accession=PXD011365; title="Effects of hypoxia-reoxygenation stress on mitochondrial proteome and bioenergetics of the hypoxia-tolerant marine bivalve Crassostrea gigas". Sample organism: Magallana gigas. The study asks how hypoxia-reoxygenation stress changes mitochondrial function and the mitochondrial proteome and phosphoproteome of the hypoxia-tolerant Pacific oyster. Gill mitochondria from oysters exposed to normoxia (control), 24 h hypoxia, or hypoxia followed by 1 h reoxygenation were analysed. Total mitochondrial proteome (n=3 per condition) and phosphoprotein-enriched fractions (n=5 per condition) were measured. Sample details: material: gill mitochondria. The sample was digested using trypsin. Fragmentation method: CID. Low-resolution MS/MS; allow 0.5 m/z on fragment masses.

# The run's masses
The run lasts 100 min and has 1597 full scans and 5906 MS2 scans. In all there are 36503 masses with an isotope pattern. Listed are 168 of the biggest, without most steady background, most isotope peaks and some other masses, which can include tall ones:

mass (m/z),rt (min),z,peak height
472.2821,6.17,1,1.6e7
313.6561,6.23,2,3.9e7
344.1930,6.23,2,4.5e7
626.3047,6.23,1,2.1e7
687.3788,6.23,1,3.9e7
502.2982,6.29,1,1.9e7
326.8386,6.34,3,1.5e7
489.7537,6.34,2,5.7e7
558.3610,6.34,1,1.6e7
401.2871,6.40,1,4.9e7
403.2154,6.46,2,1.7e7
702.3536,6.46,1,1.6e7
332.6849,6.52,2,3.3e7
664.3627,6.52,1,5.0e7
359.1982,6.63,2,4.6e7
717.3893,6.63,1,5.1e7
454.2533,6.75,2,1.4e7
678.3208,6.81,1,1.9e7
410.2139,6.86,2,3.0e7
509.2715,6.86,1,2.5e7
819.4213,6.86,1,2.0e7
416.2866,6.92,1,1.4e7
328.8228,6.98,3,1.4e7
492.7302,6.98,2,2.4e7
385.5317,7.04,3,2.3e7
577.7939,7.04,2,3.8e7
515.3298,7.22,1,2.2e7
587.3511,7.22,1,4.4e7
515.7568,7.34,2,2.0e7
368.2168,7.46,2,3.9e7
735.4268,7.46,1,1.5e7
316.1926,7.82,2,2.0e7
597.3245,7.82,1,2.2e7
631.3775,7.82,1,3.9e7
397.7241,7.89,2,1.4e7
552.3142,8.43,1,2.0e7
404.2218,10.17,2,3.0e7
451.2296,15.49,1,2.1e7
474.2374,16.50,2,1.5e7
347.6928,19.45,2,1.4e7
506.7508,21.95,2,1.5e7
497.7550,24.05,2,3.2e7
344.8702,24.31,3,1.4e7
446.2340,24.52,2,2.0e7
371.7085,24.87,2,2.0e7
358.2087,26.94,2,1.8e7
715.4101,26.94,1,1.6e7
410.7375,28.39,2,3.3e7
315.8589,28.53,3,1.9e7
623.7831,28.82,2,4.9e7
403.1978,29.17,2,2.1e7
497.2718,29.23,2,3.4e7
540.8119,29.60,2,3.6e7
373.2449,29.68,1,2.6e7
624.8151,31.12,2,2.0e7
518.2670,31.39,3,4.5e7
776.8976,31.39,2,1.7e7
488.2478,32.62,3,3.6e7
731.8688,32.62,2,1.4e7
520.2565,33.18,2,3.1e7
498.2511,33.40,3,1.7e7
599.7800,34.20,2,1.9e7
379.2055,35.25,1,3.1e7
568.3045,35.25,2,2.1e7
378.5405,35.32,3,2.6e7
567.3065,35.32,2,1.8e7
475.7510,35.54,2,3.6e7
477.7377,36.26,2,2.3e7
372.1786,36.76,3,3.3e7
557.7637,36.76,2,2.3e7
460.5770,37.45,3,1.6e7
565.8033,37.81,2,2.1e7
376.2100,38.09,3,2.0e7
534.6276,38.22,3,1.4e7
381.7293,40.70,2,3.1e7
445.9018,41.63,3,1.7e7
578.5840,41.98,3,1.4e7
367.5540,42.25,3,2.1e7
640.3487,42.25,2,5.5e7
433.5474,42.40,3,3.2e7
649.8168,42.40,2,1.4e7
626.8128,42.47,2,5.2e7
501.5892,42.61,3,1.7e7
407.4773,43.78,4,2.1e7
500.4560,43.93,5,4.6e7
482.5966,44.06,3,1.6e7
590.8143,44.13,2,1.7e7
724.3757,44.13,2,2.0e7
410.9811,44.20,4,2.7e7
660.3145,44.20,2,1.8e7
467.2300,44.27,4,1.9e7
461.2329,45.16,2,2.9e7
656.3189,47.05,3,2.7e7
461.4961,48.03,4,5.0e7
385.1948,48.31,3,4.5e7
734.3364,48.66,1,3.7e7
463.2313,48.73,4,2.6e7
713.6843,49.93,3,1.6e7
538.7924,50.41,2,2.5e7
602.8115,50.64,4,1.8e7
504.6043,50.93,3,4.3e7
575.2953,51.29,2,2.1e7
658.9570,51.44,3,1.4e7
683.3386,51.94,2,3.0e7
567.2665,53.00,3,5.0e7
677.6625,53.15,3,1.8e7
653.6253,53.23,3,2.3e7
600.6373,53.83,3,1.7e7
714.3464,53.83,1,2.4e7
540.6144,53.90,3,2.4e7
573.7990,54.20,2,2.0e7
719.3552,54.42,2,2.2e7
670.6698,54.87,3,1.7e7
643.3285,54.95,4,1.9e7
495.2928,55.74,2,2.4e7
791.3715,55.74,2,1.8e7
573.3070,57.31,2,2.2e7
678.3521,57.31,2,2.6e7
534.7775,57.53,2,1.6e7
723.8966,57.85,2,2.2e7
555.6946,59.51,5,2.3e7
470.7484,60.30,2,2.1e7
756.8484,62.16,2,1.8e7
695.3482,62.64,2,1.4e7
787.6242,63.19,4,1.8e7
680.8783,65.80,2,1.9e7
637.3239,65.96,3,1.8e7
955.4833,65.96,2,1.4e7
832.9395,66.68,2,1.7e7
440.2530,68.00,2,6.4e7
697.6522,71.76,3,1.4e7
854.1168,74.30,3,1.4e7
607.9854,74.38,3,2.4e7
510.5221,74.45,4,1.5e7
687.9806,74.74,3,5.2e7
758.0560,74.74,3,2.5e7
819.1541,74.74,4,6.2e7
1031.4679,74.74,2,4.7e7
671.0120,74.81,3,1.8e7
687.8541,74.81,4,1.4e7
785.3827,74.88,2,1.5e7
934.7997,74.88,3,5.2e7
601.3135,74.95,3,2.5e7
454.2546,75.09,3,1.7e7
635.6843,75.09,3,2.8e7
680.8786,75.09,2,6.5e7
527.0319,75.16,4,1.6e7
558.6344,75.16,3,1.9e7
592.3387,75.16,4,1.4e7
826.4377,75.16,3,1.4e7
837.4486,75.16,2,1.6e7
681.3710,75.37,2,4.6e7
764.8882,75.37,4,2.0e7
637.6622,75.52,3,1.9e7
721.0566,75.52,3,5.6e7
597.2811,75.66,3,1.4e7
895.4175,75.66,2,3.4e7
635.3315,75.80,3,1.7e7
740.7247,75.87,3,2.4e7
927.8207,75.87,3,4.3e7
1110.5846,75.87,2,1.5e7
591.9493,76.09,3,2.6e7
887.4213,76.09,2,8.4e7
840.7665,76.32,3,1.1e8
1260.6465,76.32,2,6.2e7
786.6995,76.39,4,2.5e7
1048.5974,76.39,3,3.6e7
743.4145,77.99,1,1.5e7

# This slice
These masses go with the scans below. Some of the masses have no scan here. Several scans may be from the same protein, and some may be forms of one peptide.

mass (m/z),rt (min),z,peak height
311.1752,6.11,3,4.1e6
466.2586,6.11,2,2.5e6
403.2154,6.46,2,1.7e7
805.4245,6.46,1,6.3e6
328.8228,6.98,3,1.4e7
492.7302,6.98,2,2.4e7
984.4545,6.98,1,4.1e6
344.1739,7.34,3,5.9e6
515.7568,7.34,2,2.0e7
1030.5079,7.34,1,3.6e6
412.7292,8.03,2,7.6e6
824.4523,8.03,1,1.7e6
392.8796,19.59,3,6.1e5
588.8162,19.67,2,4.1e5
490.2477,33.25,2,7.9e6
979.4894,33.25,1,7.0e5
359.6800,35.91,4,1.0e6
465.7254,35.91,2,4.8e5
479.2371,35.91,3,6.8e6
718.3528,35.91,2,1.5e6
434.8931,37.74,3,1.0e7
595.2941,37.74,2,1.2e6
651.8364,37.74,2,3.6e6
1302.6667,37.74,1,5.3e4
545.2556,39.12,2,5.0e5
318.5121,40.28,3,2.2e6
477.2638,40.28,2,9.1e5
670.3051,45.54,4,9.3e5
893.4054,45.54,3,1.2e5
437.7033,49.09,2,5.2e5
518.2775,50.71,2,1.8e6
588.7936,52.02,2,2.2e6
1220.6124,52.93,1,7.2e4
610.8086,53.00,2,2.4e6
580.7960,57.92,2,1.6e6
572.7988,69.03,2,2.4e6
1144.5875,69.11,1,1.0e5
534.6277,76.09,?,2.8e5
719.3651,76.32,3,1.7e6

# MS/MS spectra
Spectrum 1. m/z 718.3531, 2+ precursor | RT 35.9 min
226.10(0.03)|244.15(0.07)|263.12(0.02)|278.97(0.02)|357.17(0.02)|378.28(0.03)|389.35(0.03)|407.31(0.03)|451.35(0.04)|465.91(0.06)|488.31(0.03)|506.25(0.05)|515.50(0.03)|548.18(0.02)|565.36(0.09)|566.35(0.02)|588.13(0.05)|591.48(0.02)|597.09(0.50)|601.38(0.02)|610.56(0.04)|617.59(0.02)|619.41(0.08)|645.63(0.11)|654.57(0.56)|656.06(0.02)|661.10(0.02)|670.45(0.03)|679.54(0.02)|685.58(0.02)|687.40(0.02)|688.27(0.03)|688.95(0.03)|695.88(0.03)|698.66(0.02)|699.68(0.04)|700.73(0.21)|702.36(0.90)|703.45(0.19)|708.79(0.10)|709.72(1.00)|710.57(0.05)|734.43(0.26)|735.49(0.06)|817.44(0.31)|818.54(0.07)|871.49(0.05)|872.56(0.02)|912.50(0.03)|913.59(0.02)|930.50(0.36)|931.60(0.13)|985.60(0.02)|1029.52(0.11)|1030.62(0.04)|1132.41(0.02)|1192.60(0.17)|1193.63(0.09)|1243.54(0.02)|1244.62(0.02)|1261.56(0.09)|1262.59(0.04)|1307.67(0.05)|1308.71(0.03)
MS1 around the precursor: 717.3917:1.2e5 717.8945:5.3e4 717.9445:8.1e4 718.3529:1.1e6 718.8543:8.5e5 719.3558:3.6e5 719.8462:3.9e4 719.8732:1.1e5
Shortlist: {"KDYVLDHNFER": "99%"}
Peak assignments:
m/z 226.10: b2-H2O
m/z 244.15: b2
m/z 389.35: b3-H2O
m/z 407.31: b3
m/z 451.35: y3
m/z 465.91: y7²⁺
m/z 488.31: b4-H2O
m/z 506.25: b4
m/z 515.50: y8²⁺
m/z 565.36: y4
m/z 566.35: y4 13C
m/z 597.09: y9²⁺
m/z 601.38: b5-H2O
m/z 619.41: b5
m/z 645.63: y10-H2O²⁺
m/z 654.57: y10²⁺
m/z 702.36: y5
m/z 703.45: y5 13C
m/z 709.72: precursor-H2O²⁺
m/z 734.43: b6
m/z 735.49: b6 13C
m/z 817.44: y6
m/z 818.54: y6 13C
m/z 871.49: b7
m/z 872.56: b7 13C
m/z 912.50: y7-H2O
m/z 913.59: y7-H2O 13C
m/z 930.50: y7
m/z 931.60: y7 13C
m/z 985.60: b8
m/z 1029.52: y8
m/z 1030.62: y8 13C
m/z 1192.60: y9
m/z 1193.63: y9 13C
m/z 1243.54: b10-H2O
m/z 1244.62: b10-NH3
m/z 1261.56: b10
m/z 1262.59: b10 13C
m/z 1307.67: y10
m/z 1308.71: y10 13C

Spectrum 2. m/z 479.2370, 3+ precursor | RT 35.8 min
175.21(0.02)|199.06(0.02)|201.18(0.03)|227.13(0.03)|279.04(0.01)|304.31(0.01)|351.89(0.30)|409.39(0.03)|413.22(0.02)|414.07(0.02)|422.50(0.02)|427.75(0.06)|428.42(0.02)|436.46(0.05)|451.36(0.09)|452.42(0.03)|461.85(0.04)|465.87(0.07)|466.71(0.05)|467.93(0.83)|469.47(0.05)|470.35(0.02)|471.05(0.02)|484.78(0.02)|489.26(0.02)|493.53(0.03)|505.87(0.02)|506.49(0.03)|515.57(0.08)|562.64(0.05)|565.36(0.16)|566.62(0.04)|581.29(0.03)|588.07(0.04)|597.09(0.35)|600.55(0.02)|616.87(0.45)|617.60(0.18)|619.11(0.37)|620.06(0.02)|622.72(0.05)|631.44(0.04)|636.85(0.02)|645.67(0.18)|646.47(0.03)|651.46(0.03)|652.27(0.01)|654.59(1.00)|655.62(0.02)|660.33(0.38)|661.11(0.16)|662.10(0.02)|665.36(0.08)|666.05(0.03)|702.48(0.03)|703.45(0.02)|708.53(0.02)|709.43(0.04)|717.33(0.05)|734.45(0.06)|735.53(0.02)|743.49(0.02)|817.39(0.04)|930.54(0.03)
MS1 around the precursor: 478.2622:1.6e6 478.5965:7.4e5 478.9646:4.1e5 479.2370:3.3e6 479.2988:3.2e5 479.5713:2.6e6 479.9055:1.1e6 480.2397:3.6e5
The same neutral mass as scan 1, at another charge and at about the same time. Recurring here: scan 1's y4, y5, y6, y7, y7²⁺, y8²⁺, y9²⁺ and y10²⁺.
Shortlist: {"KDYVLDHNFER": "99%"}
Peak assignments:
m/z 175.21: y1
m/z 227.13: b2-NH3
m/z 351.89: y5²⁺
m/z 409.39: y6²⁺
m/z 451.36: y3
m/z 452.42: y3 13C
m/z 465.87: y7²⁺
m/z 493.53: b8²⁺
m/z 515.57: y8²⁺
m/z 565.36: y4
m/z 597.09: y9²⁺
m/z 631.44: b10²⁺
m/z 645.67: y10-H2O²⁺ or y10-NH3²⁺
m/z 654.59: y10²⁺
m/z 702.48: y5
m/z 703.45: y5 13C
m/z 734.45: b6
m/z 735.53: b6 13C
m/z 817.39: y6
m/z 930.54: y7

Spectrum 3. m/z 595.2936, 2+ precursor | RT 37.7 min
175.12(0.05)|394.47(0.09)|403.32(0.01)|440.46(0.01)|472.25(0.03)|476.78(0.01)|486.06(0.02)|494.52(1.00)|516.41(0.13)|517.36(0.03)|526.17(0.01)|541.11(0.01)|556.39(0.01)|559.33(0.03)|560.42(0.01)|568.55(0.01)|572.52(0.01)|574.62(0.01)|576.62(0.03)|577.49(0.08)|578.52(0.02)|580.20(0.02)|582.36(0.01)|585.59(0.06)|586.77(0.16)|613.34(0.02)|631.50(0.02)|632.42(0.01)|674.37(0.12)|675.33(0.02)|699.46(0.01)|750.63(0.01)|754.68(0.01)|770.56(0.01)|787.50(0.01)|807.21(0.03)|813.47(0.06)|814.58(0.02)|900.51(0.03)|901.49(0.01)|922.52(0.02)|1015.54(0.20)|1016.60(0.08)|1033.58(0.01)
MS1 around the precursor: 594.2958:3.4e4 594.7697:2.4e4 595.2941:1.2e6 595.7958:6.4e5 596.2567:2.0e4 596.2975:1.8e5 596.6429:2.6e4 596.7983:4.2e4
Shortlist: {"SDAERDLIDR": "99%"}
Peak assignments:
m/z 394.47: y6²⁺ or b7²⁺
m/z 494.52: y8²⁺
m/z 516.41: y4
m/z 517.36: y4 13C
m/z 559.33: b5
m/z 560.42: b5 13C
m/z 613.34: y5-H2O
m/z 631.50: y5
m/z 632.42: y5 13C
m/z 674.37: b6
m/z 675.33: b6 13C
m/z 900.51: b8
m/z 901.49: b8 13C
m/z 1015.54: b9
m/z 1016.60: b9 13C

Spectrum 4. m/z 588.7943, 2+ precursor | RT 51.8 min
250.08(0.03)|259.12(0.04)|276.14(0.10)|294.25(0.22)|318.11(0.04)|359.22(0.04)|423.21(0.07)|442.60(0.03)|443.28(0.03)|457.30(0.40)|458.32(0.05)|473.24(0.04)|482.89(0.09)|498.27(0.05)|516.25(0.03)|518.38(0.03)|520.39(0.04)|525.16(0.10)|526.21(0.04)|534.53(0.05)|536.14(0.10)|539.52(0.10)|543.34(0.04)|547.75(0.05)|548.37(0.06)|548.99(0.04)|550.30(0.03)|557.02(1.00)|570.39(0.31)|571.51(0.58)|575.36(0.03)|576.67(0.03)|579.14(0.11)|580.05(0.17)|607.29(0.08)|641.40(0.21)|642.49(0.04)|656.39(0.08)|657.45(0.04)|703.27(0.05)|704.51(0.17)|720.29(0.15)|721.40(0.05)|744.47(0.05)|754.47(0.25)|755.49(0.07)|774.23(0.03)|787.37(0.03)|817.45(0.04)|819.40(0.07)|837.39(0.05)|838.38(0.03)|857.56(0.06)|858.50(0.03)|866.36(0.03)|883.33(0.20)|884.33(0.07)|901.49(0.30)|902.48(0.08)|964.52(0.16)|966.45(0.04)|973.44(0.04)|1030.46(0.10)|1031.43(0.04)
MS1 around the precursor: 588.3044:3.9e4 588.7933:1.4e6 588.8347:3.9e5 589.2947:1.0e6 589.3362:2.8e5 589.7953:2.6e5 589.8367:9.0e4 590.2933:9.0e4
Shortlist: {"M[+15.9949]QM[+15.9949]LALYFK": "99%"}
Peak assignments:
m/z 259.12: b2-NH3
m/z 276.14: b2
m/z 294.25: y2
m/z 423.21: b3
m/z 457.30: y3
m/z 458.32: y3 13C
m/z 536.14: b4
m/z 570.39: y4
m/z 580.05: precursor-H2O²⁺
m/z 607.29: b5
m/z 641.40: y5
m/z 642.49: y5 13C
m/z 703.27: b6-NH3
m/z 720.29: b6
m/z 721.40: b6 13C
m/z 754.47: y6
m/z 755.49: y6 13C
m/z 866.36: b7-NH3
m/z 883.33: b7
m/z 884.33: b7 13C
m/z 901.49: y7
m/z 902.48: y7 13C
m/z 1030.46: b8
m/z 1031.43: b8 13C

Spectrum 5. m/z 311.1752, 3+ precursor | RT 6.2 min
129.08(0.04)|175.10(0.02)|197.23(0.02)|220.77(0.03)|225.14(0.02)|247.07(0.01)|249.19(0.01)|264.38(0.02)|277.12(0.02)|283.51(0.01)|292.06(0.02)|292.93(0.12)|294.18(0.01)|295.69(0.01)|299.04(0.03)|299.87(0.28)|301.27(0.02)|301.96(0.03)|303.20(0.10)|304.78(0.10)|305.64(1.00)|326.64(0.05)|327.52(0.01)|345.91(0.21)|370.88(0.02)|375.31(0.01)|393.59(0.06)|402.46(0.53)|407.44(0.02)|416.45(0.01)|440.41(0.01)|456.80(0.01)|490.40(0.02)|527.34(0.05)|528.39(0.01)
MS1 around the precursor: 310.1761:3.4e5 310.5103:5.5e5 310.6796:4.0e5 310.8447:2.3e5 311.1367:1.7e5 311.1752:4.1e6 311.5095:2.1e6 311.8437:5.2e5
Shortlist: {"KLYSHQR": "99%"}
Peak assignments:
m/z 220.77: y3²⁺
m/z 303.20: y2
m/z 345.91: y5²⁺
m/z 402.46: y6²⁺
m/z 527.34: y4
m/z 528.39: y4 13C

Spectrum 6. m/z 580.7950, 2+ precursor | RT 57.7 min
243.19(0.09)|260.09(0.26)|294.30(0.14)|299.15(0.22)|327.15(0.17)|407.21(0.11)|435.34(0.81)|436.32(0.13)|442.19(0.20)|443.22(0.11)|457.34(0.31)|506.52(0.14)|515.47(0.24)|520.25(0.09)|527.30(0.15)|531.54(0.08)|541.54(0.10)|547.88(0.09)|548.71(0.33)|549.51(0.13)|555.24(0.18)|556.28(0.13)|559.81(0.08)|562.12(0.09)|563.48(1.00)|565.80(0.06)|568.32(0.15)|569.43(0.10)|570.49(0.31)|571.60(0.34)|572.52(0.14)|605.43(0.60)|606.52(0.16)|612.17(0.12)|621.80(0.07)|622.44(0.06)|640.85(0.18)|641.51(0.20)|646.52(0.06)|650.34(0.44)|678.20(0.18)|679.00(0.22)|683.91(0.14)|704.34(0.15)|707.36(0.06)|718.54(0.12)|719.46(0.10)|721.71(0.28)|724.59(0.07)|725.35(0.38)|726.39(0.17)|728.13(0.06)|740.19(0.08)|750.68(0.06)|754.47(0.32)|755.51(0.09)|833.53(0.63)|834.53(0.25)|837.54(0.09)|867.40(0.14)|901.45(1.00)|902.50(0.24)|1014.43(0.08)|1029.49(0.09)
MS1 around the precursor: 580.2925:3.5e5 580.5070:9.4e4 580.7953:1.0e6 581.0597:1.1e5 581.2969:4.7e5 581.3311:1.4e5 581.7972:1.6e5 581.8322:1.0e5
Against scan 4, this peptide measures about 16.00 Da lighter. The peaks in common include scan 4's y2, y3, y4, y5, y6 and y7. Shifted by that mass: scan 4's b2 to 260.09, b3 to 407.21, b4 to 520.25, b6 to 704.34, b7 to 867.40.
Shortlist: {"MQM[+15.9949]LALYFK": "99%"}
Peak assignments:
m/z 243.19: b2-NH3
m/z 260.09: b2
m/z 294.30: y2
m/z 407.21: b3
m/z 457.34: y3
m/z 515.47: y8²⁺
m/z 520.25: b4
m/z 570.49: y4
m/z 571.60: precursor-H2O²⁺
m/z 641.51: y5
m/z 704.34: b6
m/z 754.47: y6
m/z 755.51: y6 13C
m/z 867.40: b7
m/z 901.45: y7
m/z 902.50: y7 13C
m/z 1014.43: b8
m/z 1029.49: y8

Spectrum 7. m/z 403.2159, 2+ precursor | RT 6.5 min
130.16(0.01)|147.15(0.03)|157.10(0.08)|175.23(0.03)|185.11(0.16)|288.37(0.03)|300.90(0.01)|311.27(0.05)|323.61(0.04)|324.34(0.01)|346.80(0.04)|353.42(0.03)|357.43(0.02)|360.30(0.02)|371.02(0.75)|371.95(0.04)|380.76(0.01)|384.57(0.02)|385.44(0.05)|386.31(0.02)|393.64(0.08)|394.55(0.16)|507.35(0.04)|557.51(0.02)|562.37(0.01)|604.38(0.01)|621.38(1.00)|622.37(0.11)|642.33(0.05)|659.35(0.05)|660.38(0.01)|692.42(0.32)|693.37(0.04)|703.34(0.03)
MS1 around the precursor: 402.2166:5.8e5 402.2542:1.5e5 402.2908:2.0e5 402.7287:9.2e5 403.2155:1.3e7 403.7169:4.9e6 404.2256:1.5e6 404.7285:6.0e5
Shortlist: {"IANM[+15.9949]NVK": "99%"}
Peak assignments:
m/z 147.15: y1
m/z 157.10: a2
m/z 185.11: b2
m/z 311.27: y5²⁺
m/z 346.80: y6²⁺
m/z 360.30: y3
m/z 394.55: precursor-H2O²⁺
m/z 507.35: y4
m/z 621.38: y5
m/z 622.37: y5 13C
m/z 642.33: b6-NH3
m/z 659.35: b6
m/z 660.38: b6 13C
m/z 692.42: y6
m/z 693.37: y6 13C

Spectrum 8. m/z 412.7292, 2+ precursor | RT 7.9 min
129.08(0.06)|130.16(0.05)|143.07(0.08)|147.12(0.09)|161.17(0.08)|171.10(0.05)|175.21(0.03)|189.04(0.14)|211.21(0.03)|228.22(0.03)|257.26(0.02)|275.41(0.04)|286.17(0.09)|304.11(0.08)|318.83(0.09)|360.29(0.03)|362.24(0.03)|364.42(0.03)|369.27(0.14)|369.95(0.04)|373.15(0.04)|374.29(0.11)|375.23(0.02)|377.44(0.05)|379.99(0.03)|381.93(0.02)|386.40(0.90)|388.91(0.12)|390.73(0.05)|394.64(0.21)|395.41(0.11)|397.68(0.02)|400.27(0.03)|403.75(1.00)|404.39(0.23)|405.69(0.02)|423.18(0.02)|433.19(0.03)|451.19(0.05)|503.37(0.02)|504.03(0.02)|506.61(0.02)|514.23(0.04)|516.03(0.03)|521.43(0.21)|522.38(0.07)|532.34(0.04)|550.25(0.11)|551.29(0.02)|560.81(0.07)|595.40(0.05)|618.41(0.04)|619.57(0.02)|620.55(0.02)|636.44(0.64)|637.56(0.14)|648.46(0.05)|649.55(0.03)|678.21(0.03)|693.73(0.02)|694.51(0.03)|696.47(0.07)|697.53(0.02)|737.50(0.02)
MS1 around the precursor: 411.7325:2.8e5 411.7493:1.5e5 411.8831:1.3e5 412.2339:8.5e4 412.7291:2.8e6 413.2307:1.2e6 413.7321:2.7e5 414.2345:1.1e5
Shortlist: {"STDFVKK": "99%"}
Peak assignments:
m/z 129.08: y1-H2O
m/z 147.12: y1
m/z 161.17: a2
m/z 171.10: b2-H2O
m/z 189.04: b2
m/z 257.26: y2-H2O
m/z 286.17: b3-H2O
m/z 304.11: b3
m/z 318.83: y5²⁺
m/z 369.27: y6²⁺
m/z 374.29: y3
m/z 375.23: y3 13C
m/z 403.75: precursor-H2O²⁺
m/z 433.19: b4-H2O
m/z 451.19: b4
m/z 521.43: y4
m/z 522.38: y4 13C
m/z 532.34: b5-H2O
m/z 550.25: b5
m/z 551.29: b5 13C
m/z 618.41: y5-H2O
m/z 619.57: y5-H2O 13C
m/z 636.44: y5
m/z 637.56: y5 13C
m/z 737.50: y6

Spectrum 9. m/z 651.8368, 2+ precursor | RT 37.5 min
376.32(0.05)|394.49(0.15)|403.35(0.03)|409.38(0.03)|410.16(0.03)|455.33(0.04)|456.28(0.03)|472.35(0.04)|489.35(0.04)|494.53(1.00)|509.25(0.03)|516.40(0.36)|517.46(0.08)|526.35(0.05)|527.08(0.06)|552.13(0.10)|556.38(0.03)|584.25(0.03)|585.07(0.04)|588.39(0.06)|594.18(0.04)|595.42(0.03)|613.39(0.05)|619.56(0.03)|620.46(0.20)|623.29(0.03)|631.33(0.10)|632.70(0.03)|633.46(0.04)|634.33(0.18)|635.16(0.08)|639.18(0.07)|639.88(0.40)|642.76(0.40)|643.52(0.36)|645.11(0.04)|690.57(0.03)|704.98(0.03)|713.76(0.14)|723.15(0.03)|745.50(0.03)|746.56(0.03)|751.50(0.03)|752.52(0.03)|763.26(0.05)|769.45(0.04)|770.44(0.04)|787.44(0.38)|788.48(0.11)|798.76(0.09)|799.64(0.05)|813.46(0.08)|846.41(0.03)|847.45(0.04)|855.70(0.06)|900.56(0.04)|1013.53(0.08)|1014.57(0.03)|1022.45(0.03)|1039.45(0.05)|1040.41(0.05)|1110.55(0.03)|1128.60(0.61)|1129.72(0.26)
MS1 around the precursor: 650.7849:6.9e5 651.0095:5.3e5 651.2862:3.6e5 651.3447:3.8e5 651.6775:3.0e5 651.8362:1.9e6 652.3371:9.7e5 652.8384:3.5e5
Relative to scan 3, the neutral mass is about 113.09 Da heavier. The two peak together, so the shorter may have broken off the longer in the ion source. The peaks in common include scan 3's y4, y5 and y8²⁺. Shifted by that mass: scan 3's b8 to 1013.53 (b9 here), b9 to 1128.60 (b10 here).
Shortlist: {"LSDAERDLIDR": "99%"}
Peak assignments:
m/z 394.49: y6²⁺ or b7²⁺
m/z 403.35: y3
m/z 494.53: y8²⁺
m/z 516.40: y4
m/z 517.46: y4 13C
m/z 552.13: y9²⁺
m/z 613.39: y5-H2O
m/z 631.33: y5
m/z 642.76: precursor-H2O²⁺
m/z 787.44: y6
m/z 788.48: y6 13C
m/z 900.56: b8
m/z 1013.53: b9
m/z 1014.57: b9 13C
m/z 1110.55: b10-H2O
m/z 1128.60: b10
m/z 1129.72: b10 13C

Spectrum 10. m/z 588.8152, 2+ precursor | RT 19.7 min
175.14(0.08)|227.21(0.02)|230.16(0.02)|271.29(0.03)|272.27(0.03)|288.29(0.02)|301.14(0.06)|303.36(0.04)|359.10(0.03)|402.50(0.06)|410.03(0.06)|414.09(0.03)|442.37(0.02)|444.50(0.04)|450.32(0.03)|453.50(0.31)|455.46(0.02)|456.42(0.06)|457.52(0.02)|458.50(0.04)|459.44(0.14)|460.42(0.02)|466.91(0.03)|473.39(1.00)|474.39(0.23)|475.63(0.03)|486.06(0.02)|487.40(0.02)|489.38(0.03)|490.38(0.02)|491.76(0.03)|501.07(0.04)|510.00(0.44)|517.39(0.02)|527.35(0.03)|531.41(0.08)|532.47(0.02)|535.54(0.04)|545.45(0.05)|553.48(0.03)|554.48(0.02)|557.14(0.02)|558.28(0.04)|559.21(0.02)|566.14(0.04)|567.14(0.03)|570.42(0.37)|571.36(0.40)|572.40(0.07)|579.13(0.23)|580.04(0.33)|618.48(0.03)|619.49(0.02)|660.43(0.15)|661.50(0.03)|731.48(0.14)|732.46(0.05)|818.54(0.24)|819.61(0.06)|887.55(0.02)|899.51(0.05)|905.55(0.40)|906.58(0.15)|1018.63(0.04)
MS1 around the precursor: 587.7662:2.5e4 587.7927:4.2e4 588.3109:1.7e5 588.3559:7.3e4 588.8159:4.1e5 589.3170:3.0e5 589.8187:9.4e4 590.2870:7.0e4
Shortlist: {"SAISSAEEVKR": "99%"}
Peak assignments:
m/z 175.14: y1
m/z 272.27: b3
m/z 303.36: y2
m/z 402.50: y3
m/z 453.50: y8²⁺
m/z 489.38: a6
m/z 510.00: y9²⁺
m/z 517.39: b6
m/z 531.41: y4
m/z 532.47: y4 13C
m/z 545.45: y10²⁺
m/z 580.04: precursor-H2O²⁺
m/z 660.43: y5
m/z 661.50: y5 13C
m/z 731.48: y6
m/z 732.46: y6 13C
m/z 818.54: y7
m/z 819.61: y7 13C
m/z 887.55: y8-H2O
m/z 905.55: y8
m/z 906.58: y8 13C
m/z 1018.63: y9

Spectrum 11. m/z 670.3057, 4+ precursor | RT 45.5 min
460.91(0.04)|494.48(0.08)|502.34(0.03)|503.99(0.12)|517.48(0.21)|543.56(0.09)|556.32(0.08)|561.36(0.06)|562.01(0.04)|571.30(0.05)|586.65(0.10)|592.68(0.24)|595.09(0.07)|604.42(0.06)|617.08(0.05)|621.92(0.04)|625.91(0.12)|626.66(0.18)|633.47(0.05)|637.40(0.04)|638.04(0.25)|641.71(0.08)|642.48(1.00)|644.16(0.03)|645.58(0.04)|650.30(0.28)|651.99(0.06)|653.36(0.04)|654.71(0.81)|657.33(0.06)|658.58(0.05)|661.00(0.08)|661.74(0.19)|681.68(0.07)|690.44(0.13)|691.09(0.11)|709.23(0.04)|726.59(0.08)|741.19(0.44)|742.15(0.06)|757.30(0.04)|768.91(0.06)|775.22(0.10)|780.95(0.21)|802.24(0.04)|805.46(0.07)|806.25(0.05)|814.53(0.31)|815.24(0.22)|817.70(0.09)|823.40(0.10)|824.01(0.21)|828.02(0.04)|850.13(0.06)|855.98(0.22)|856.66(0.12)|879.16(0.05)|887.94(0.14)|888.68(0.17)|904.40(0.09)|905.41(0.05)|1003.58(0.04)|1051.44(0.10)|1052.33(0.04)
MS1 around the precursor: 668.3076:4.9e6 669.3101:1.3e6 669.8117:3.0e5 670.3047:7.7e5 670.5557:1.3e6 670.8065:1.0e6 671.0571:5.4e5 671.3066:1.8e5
Shortlist: {"IPGAYGDTEM[+15.9949]FTEEDIKKM[+15.9949]DAER": "99%"}
Peak assignments:
m/z 494.48: y12³⁺
m/z 502.34: b5
m/z 503.99: y8²⁺
m/z 543.56: y13³⁺
m/z 625.91: y10²⁺
m/z 637.40: y5
m/z 650.30: b12²⁺
m/z 690.44: y11²⁺
m/z 741.19: y12²⁺
m/z 757.30: b8-H2O
m/z 775.22: b8
m/z 780.95: y19³⁺
m/z 814.53: y13²⁺
m/z 855.98: y22³⁺
m/z 887.94: y14²⁺
m/z 904.40: b9
m/z 905.41: b9 13C
m/z 1051.44: b10
m/z 1052.33: b10 13C

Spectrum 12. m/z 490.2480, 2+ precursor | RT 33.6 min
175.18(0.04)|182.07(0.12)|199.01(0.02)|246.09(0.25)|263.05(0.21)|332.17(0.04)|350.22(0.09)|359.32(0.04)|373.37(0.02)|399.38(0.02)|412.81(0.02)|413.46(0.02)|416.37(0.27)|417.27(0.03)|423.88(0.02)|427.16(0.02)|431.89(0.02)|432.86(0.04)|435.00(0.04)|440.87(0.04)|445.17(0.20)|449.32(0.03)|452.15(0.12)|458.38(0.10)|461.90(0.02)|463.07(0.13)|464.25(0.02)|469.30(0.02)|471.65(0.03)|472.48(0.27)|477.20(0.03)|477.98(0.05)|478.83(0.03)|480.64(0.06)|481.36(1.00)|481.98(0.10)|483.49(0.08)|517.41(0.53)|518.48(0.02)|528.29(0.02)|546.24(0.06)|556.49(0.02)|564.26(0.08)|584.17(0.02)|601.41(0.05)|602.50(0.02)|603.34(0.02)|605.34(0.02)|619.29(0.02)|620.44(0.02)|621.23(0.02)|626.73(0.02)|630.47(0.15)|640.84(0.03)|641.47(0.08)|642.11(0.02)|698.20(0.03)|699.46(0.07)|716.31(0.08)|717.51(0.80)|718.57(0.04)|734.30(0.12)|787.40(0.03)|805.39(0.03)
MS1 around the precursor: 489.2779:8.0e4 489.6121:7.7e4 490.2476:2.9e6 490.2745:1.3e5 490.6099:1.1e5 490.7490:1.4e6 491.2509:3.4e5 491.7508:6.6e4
Shortlist: {"DM[+15.9949]SLTGIAR": "99%"}
Peak assignments:
m/z 175.18: y1
m/z 246.09: y2
m/z 263.05: b2
m/z 332.17: b3-H2O
m/z 350.22: b3
m/z 359.32: y3
m/z 399.38: y4-NH3
m/z 416.37: y4
m/z 417.27: y4 13C
m/z 445.17: b4-H2O
m/z 463.07: b4
m/z 464.25: b4 13C
m/z 481.36: precursor-H2O²⁺
m/z 517.41: y5
m/z 518.48: y5 13C
m/z 546.24: b5-H2O
m/z 564.26: b5
m/z 621.23: b6
m/z 630.47: y6
m/z 699.46: y7-H2O
m/z 716.31: b7-H2O
m/z 717.51: y7
m/z 718.57: y7 13C
m/z 734.30: b7
m/z 787.40: b8-H2O
m/z 805.39: b8

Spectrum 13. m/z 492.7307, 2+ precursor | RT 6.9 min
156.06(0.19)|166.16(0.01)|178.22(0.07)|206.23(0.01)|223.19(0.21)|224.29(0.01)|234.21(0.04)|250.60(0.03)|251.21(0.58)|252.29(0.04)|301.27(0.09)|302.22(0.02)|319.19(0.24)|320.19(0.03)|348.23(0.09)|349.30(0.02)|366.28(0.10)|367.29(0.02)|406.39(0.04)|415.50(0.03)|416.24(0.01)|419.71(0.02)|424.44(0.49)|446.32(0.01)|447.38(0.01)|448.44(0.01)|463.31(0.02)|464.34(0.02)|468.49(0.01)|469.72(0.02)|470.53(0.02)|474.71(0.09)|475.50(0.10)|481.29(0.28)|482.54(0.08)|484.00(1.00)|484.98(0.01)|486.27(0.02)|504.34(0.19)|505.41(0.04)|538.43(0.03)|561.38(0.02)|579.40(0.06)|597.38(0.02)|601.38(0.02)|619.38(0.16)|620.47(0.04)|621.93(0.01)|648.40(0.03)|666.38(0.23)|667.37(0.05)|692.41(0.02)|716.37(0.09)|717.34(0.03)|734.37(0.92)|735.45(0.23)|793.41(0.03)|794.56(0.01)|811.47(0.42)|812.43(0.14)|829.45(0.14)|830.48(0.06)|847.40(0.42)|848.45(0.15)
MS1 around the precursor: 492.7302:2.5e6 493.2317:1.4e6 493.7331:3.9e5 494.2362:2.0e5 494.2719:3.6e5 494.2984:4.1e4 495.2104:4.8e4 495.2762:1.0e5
Shortlist: {"HLDDGKYH": "99%"}
Peak assignments:
m/z 156.06: y1
m/z 223.19: a2
m/z 234.21: b2-NH3
m/z 251.21: b2
m/z 301.27: y2-H2O or y5-H2O²⁺
m/z 319.19: y2
m/z 348.23: b3-H2O
m/z 366.28: b3
m/z 367.29: b3 13C
m/z 424.44: y7²⁺
m/z 481.29: b4
m/z 484.00: precursor-H2O²⁺
m/z 504.34: y4
m/z 505.41: y4 13C
m/z 538.43: b5
m/z 619.38: y5
m/z 620.47: y5 13C
m/z 648.40: b6-H2O
m/z 666.38: b6
m/z 667.37: b6 13C
m/z 716.37: y6-H2O
m/z 734.37: y6
m/z 735.45: y6 13C
m/z 811.47: b7-H2O
m/z 829.45: b7
m/z 847.40: y7
m/z 848.45: y7 13C

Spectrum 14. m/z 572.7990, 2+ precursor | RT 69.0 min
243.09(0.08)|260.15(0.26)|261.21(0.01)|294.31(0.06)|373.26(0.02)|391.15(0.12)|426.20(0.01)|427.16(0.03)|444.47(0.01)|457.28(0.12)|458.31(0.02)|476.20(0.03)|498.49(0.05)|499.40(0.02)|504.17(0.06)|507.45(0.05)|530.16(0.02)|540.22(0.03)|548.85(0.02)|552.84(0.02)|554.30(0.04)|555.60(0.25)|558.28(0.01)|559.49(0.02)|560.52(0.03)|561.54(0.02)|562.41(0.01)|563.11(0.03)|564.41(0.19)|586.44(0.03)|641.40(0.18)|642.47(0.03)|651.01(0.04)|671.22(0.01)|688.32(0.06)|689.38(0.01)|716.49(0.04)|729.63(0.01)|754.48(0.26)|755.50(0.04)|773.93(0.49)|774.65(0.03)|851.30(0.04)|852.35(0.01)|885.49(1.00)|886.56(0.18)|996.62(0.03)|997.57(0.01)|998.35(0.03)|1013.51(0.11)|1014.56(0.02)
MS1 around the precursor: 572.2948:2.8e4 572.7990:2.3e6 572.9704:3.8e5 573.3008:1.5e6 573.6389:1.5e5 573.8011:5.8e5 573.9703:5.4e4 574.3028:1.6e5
Compared with scan 6, this peptide measures about 15.99 Da lighter. Shared peaks include that scan's b2, y2, y3, y5 and y6. Moved by the same mass: scan 6's b3 to 391.15, b4 to 504.17, b6 to 688.32, b7 to 851.30, b8 to 998.35.
Shortlist: {"MQMLALYFK": "99%"}
Peak assignments:
m/z 243.09: b2-NH3
m/z 260.15: b2
m/z 294.31: y2
m/z 391.15: b3
m/z 457.28: y3
m/z 458.31: y3 13C
m/z 476.20: a4
m/z 504.17: b4
m/z 507.45: y8²⁺
m/z 641.40: y5
m/z 642.47: y5 13C
m/z 688.32: b6
m/z 689.38: b6 13C
m/z 754.48: y6
m/z 755.50: y6 13C
m/z 851.30: b7
m/z 852.35: b7 13C
m/z 885.49: y7
m/z 886.56: y7 13C
m/z 996.62: y8-NH3
m/z 997.57: y8-NH3 13C
m/z 998.35: b8
m/z 1013.51: y8
m/z 1014.56: y8 13C

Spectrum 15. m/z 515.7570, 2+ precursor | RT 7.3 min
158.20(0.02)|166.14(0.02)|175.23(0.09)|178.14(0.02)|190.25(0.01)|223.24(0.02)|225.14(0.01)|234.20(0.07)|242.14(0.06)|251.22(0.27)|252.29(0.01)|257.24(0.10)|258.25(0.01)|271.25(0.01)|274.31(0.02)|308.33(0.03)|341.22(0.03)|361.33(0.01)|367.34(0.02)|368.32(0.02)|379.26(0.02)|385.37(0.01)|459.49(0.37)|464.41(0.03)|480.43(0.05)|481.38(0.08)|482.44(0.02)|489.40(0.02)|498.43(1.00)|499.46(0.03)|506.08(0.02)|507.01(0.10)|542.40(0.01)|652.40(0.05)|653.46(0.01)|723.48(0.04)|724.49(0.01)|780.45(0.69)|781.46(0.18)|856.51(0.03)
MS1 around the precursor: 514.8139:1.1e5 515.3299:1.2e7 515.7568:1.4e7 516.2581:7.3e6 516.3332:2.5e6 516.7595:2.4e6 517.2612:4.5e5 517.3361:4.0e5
Shortlist: {"IHGAYQADR": "99%"}
Peak assignments:
m/z 175.23: y1
m/z 223.24: a2
m/z 234.20: b2-NH3
m/z 251.22: b2
m/z 308.33: b3
m/z 379.26: b4
m/z 459.49: y8²⁺
m/z 489.40: y4
m/z 507.01: precursor-H2O²⁺
m/z 542.40: b5
m/z 780.45: y7
m/z 781.46: y7 13C
m/z 856.51: b8

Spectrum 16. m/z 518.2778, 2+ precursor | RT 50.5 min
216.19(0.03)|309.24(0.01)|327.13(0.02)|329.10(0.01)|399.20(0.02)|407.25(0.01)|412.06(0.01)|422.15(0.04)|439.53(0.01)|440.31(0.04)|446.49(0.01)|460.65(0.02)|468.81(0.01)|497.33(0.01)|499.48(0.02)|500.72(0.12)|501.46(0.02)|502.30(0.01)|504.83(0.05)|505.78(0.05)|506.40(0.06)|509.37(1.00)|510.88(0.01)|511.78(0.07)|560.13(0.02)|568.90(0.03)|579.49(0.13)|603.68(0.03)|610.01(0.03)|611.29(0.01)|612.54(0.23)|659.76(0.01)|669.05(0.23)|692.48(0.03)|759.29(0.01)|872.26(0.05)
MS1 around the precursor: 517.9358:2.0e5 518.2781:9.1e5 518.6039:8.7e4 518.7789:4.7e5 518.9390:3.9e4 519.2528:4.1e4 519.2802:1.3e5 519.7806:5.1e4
Shortlist: unassigned

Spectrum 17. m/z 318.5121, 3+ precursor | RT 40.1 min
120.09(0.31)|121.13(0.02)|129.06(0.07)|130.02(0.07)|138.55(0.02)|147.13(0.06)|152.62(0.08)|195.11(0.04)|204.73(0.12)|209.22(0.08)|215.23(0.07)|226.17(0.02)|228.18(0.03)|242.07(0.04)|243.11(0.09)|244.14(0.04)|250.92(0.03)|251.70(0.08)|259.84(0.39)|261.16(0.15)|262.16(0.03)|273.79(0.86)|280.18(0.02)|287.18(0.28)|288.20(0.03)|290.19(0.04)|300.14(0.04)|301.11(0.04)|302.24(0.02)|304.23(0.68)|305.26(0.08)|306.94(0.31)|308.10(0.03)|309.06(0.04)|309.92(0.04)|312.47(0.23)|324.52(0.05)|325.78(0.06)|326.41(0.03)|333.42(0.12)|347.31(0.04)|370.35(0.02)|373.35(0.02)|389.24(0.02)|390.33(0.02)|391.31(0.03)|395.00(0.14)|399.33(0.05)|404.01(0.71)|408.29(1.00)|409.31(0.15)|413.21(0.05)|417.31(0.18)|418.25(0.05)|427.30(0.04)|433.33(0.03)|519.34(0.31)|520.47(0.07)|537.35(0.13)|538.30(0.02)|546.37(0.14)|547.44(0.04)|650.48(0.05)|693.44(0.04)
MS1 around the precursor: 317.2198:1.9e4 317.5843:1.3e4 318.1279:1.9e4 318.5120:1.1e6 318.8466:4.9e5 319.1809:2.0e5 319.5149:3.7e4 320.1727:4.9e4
Shortlist: {"FRIEFNK": "99%"}
Peak assignments:
m/z 120.09: immonium F
m/z 147.13: y1
m/z 152.62: b2²⁺
m/z 204.73: y3²⁺
m/z 209.22: b3²⁺
m/z 243.11: y2-H2O
m/z 261.16: y2
m/z 273.79: b4²⁺
m/z 287.18: b2-NH3
m/z 304.23: b2
m/z 312.47: precursor-H2O³⁺
m/z 325.78: y5²⁺
m/z 347.31: b5²⁺
m/z 399.33: b3-H2O
m/z 404.01: y6²⁺
m/z 408.29: y3
m/z 409.31: y3 13C
m/z 417.31: b3
m/z 418.25: b3 13C
m/z 537.35: y4
m/z 538.30: y4 13C
m/z 546.37: b4
m/z 547.44: b4 13C
m/z 650.48: y5
m/z 693.44: b5

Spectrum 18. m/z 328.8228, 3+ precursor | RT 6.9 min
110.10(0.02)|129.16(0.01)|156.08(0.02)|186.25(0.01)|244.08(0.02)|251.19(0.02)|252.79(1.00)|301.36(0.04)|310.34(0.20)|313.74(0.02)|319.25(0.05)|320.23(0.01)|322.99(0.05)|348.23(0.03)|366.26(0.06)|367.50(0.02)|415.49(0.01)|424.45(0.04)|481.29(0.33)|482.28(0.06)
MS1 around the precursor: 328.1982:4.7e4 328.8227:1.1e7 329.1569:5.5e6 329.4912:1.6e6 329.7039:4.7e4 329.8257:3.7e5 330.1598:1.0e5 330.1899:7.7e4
The same neutral mass as scan 13, at another charge and at about the same time. Shared peaks include that scan's b2, b3, b4, y1, y2 and y7²⁺.
Shortlist: {"HLDDGKYH": "99%"}
Peak assignments:
m/z 156.08: y1
m/z 251.19: b2
m/z 252.79: y4²⁺
m/z 310.34: y5²⁺
m/z 319.25: y2
m/z 322.99: precursor-H2O³⁺
m/z 348.23: b3-H2O
m/z 366.26: b3
m/z 424.45: y7²⁺
m/z 481.29: b4
m/z 482.28: b4 13C

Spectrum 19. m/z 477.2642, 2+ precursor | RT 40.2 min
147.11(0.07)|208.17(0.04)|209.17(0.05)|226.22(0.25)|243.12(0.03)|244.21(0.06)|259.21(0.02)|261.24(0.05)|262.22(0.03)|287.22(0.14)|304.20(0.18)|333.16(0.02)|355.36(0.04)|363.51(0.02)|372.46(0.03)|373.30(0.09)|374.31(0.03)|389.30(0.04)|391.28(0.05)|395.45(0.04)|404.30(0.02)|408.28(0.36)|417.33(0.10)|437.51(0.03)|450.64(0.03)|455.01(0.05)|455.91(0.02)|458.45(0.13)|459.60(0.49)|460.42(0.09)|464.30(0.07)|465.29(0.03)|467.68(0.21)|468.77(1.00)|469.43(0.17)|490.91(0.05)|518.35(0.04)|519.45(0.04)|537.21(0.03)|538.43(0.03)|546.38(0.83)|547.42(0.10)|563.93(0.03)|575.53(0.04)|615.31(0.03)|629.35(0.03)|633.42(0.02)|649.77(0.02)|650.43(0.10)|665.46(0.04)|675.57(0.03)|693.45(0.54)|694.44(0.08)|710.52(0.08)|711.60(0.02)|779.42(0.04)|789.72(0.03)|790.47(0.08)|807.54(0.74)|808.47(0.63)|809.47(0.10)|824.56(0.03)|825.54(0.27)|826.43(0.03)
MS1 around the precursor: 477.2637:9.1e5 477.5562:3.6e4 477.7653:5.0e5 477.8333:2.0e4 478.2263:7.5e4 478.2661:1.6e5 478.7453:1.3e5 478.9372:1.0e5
Same neutral mass as scan 17, in a different charge state and at about the same time. Shared peaks include that scan's b2, b3, b4, b5, y1, y2, y3 and y5.
Shortlist: {"FRIEFNK": "95%"}
Peak assignments:
m/z 147.11: y1
m/z 244.21: y2-NH3
m/z 261.24: y2
m/z 287.22: b2-NH3
m/z 304.20: b2
m/z 389.30: a3
m/z 391.28: y3-NH3
m/z 408.28: y3
m/z 417.33: b3
m/z 518.35: a4
m/z 546.38: b4
m/z 547.42: b4 13C
m/z 633.42: y5-NH3
m/z 650.43: y5
m/z 665.46: a5
m/z 693.45: b5
m/z 694.44: b5 13C
m/z 790.47: b6-NH3
m/z 807.54: b6

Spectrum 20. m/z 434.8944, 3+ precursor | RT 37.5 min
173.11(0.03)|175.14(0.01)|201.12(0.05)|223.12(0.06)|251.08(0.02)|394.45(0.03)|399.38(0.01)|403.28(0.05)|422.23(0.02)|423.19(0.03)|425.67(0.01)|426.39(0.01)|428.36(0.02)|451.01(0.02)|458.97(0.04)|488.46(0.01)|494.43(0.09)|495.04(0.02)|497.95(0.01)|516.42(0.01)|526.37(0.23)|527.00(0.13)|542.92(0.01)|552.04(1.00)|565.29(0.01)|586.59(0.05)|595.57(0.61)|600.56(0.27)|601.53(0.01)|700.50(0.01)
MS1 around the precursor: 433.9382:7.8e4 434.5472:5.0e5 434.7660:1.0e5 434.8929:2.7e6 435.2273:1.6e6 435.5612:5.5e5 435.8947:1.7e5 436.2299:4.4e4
The same neutral mass as scan 9, in a different charge state and at about the same time. The peaks in common include scan 9's y3, y8²⁺ and y9²⁺.
Shortlist: {"LSDAERDLIDR": "99%"}
Peak assignments:
m/z 173.11: a2
m/z 201.12: b2
m/z 403.28: y3
m/z 451.01: b8²⁺
m/z 458.97: y7²⁺
m/z 494.43: y8²⁺
m/z 552.04: y9²⁺
m/z 595.57: y10²⁺

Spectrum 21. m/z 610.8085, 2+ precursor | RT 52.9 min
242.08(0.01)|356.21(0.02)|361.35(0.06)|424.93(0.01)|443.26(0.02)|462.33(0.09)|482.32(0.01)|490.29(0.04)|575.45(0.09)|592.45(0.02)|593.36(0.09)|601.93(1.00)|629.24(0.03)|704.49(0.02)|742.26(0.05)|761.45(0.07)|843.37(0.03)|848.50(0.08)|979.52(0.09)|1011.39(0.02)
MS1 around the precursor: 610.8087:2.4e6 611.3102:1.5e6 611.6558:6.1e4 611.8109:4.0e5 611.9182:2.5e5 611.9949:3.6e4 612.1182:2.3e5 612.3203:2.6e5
Shortlist: {"QIMSGELTWR": "99%"}
Peak assignments:
m/z 356.21: b3-NH3
m/z 361.35: y2
m/z 443.26: b4-NH3
m/z 462.33: y3
m/z 490.29: y8²⁺
m/z 575.45: y4
m/z 601.93: precursor-H2O²⁺
m/z 629.24: b6-NH3
m/z 704.49: y5
m/z 761.45: y6
m/z 843.37: b8-NH3
m/z 848.50: y7
m/z 979.52: y8

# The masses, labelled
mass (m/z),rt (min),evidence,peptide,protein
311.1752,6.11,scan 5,KLYSHQR,"ATP synthase subunit f, mitochondrial (A0A8W8NDX9)"
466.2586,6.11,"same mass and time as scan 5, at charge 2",KLYSHQR,"ATP synthase subunit f, mitochondrial (A0A8W8NDX9)"
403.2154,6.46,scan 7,IANM[+15.9949]NVK,Uncharacterized protein (A0A8W8KNR0)
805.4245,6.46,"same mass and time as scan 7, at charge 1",IANM[+15.9949]NVK,Uncharacterized protein (A0A8W8KNR0)
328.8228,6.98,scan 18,HLDDGKYH,"ATP synthase subunit f, mitochondrial (A0A8W8NDX9)"
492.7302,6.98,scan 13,HLDDGKYH,"ATP synthase subunit f, mitochondrial (A0A8W8NDX9)"
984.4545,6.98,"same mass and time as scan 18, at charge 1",HLDDGKYH,"ATP synthase subunit f, mitochondrial (A0A8W8NDX9)"
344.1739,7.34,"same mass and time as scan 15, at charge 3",IHGAYQADR,"ATP synthase subunit f, mitochondrial (A0A8W8NDX9)"
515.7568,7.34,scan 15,IHGAYQADR,"ATP synthase subunit f, mitochondrial (A0A8W8NDX9)"
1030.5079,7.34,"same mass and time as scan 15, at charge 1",IHGAYQADR,"ATP synthase subunit f, mitochondrial (A0A8W8NDX9)"
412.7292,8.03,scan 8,STDFVKK,Uncharacterized protein (A0A8W8KNR0)
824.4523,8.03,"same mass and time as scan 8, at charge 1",STDFVKK,Uncharacterized protein (A0A8W8KNR0)
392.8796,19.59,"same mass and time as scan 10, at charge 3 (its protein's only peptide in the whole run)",SAISSAEEVKR,Uncharacterized protein (A0A8W8N765) (rests on one peptide)
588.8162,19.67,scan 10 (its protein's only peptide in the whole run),SAISSAEEVKR,Uncharacterized protein (A0A8W8N765) (rests on one peptide)
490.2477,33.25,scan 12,DM[+15.9949]SLTGIAR,"ATP synthase subunit f, mitochondrial (A0A8W8NDX9)"
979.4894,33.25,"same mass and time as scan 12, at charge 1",DM[+15.9949]SLTGIAR,"ATP synthase subunit f, mitochondrial (A0A8W8NDX9)"
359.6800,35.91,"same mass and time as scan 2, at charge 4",KDYVLDHNFER,NADH dehydrogenase [ubiquinone] 1 beta subcomplex subunit 4 (A0A8W8J6W2)
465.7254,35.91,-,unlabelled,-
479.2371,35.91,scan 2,KDYVLDHNFER,NADH dehydrogenase [ubiquinone] 1 beta subcomplex subunit 4 (A0A8W8J6W2)
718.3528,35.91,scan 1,KDYVLDHNFER,NADH dehydrogenase [ubiquinone] 1 beta subcomplex subunit 4 (A0A8W8J6W2)
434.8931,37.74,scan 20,LSDAERDLIDR,NADH dehydrogenase [ubiquinone] 1 beta subcomplex subunit 4 (A0A8W8J6W2)
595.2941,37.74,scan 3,SDAERDLIDR,NADH dehydrogenase [ubiquinone] 1 beta subcomplex subunit 4 (A0A8W8J6W2)
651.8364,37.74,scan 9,LSDAERDLIDR,NADH dehydrogenase [ubiquinone] 1 beta subcomplex subunit 4 (A0A8W8J6W2)
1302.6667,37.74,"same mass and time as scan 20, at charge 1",LSDAERDLIDR,NADH dehydrogenase [ubiquinone] 1 beta subcomplex subunit 4 (A0A8W8J6W2)
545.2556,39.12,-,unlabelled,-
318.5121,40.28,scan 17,FRIEFNK,NADH dehydrogenase [ubiquinone] 1 beta subcomplex subunit 4 (A0A8W8J6W2)
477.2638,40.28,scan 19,FRIEFNK,NADH dehydrogenase [ubiquinone] 1 beta subcomplex subunit 4 (A0A8W8J6W2)
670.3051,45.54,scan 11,IPGAYGDTEM[+15.9949]FTEEDIKKM[+15.9949]DAER,Uncharacterized protein (A0A8W8KNR0)
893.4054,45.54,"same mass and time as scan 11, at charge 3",IPGAYGDTEM[+15.9949]FTEEDIKKM[+15.9949]DAER,Uncharacterized protein (A0A8W8KNR0)
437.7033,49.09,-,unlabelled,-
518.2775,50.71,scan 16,unlabelled,-
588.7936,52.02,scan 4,M[+15.9949]QM[+15.9949]LALYFK,Uncharacterized protein (A0A8W8KNR0)
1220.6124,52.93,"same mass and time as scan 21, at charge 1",QIMSGELTWR,NADH dehydrogenase [ubiquinone] 1 beta subcomplex subunit 4 (A0A8W8J6W2)
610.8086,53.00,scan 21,QIMSGELTWR,NADH dehydrogenase [ubiquinone] 1 beta subcomplex subunit 4 (A0A8W8J6W2)
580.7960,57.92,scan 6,MQM[+15.9949]LALYFK,Uncharacterized protein (A0A8W8KNR0)
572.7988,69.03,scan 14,MQMLALYFK,Uncharacterized protein (A0A8W8KNR0)
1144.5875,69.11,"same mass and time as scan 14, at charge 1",MQMLALYFK,Uncharacterized protein (A0A8W8KNR0)
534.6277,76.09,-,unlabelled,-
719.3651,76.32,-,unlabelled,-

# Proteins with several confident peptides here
- Scans 1, 2, 3, 9, 17, 19, 20 and 21: 5 peptides of NADH dehydrogenase [ubiquinone] 1 beta subcomplex subunit 4 (A0A8W8J6W2, Magallana gigas). These scans cover residues 15-25, 33-39, 46-56 and 104-113 of its 126 residues.
- Scans 4, 6, 7, 8, 11 and 14: 4 peptides of Uncharacterized protein (A0A8W8KNR0, Magallana gigas). These scans cover residues 12-18, 44-52, 82-88 and 120-142 of its 146 residues.
- Scans 5, 12, 13, 15 and 18: 4 peptides of ATP synthase subunit f, mitochondrial (A0A8W8NDX9, Magallana gigas). These scans cover residues 21-29, 54-62, 67-73 and 107-114 of its 114 residues.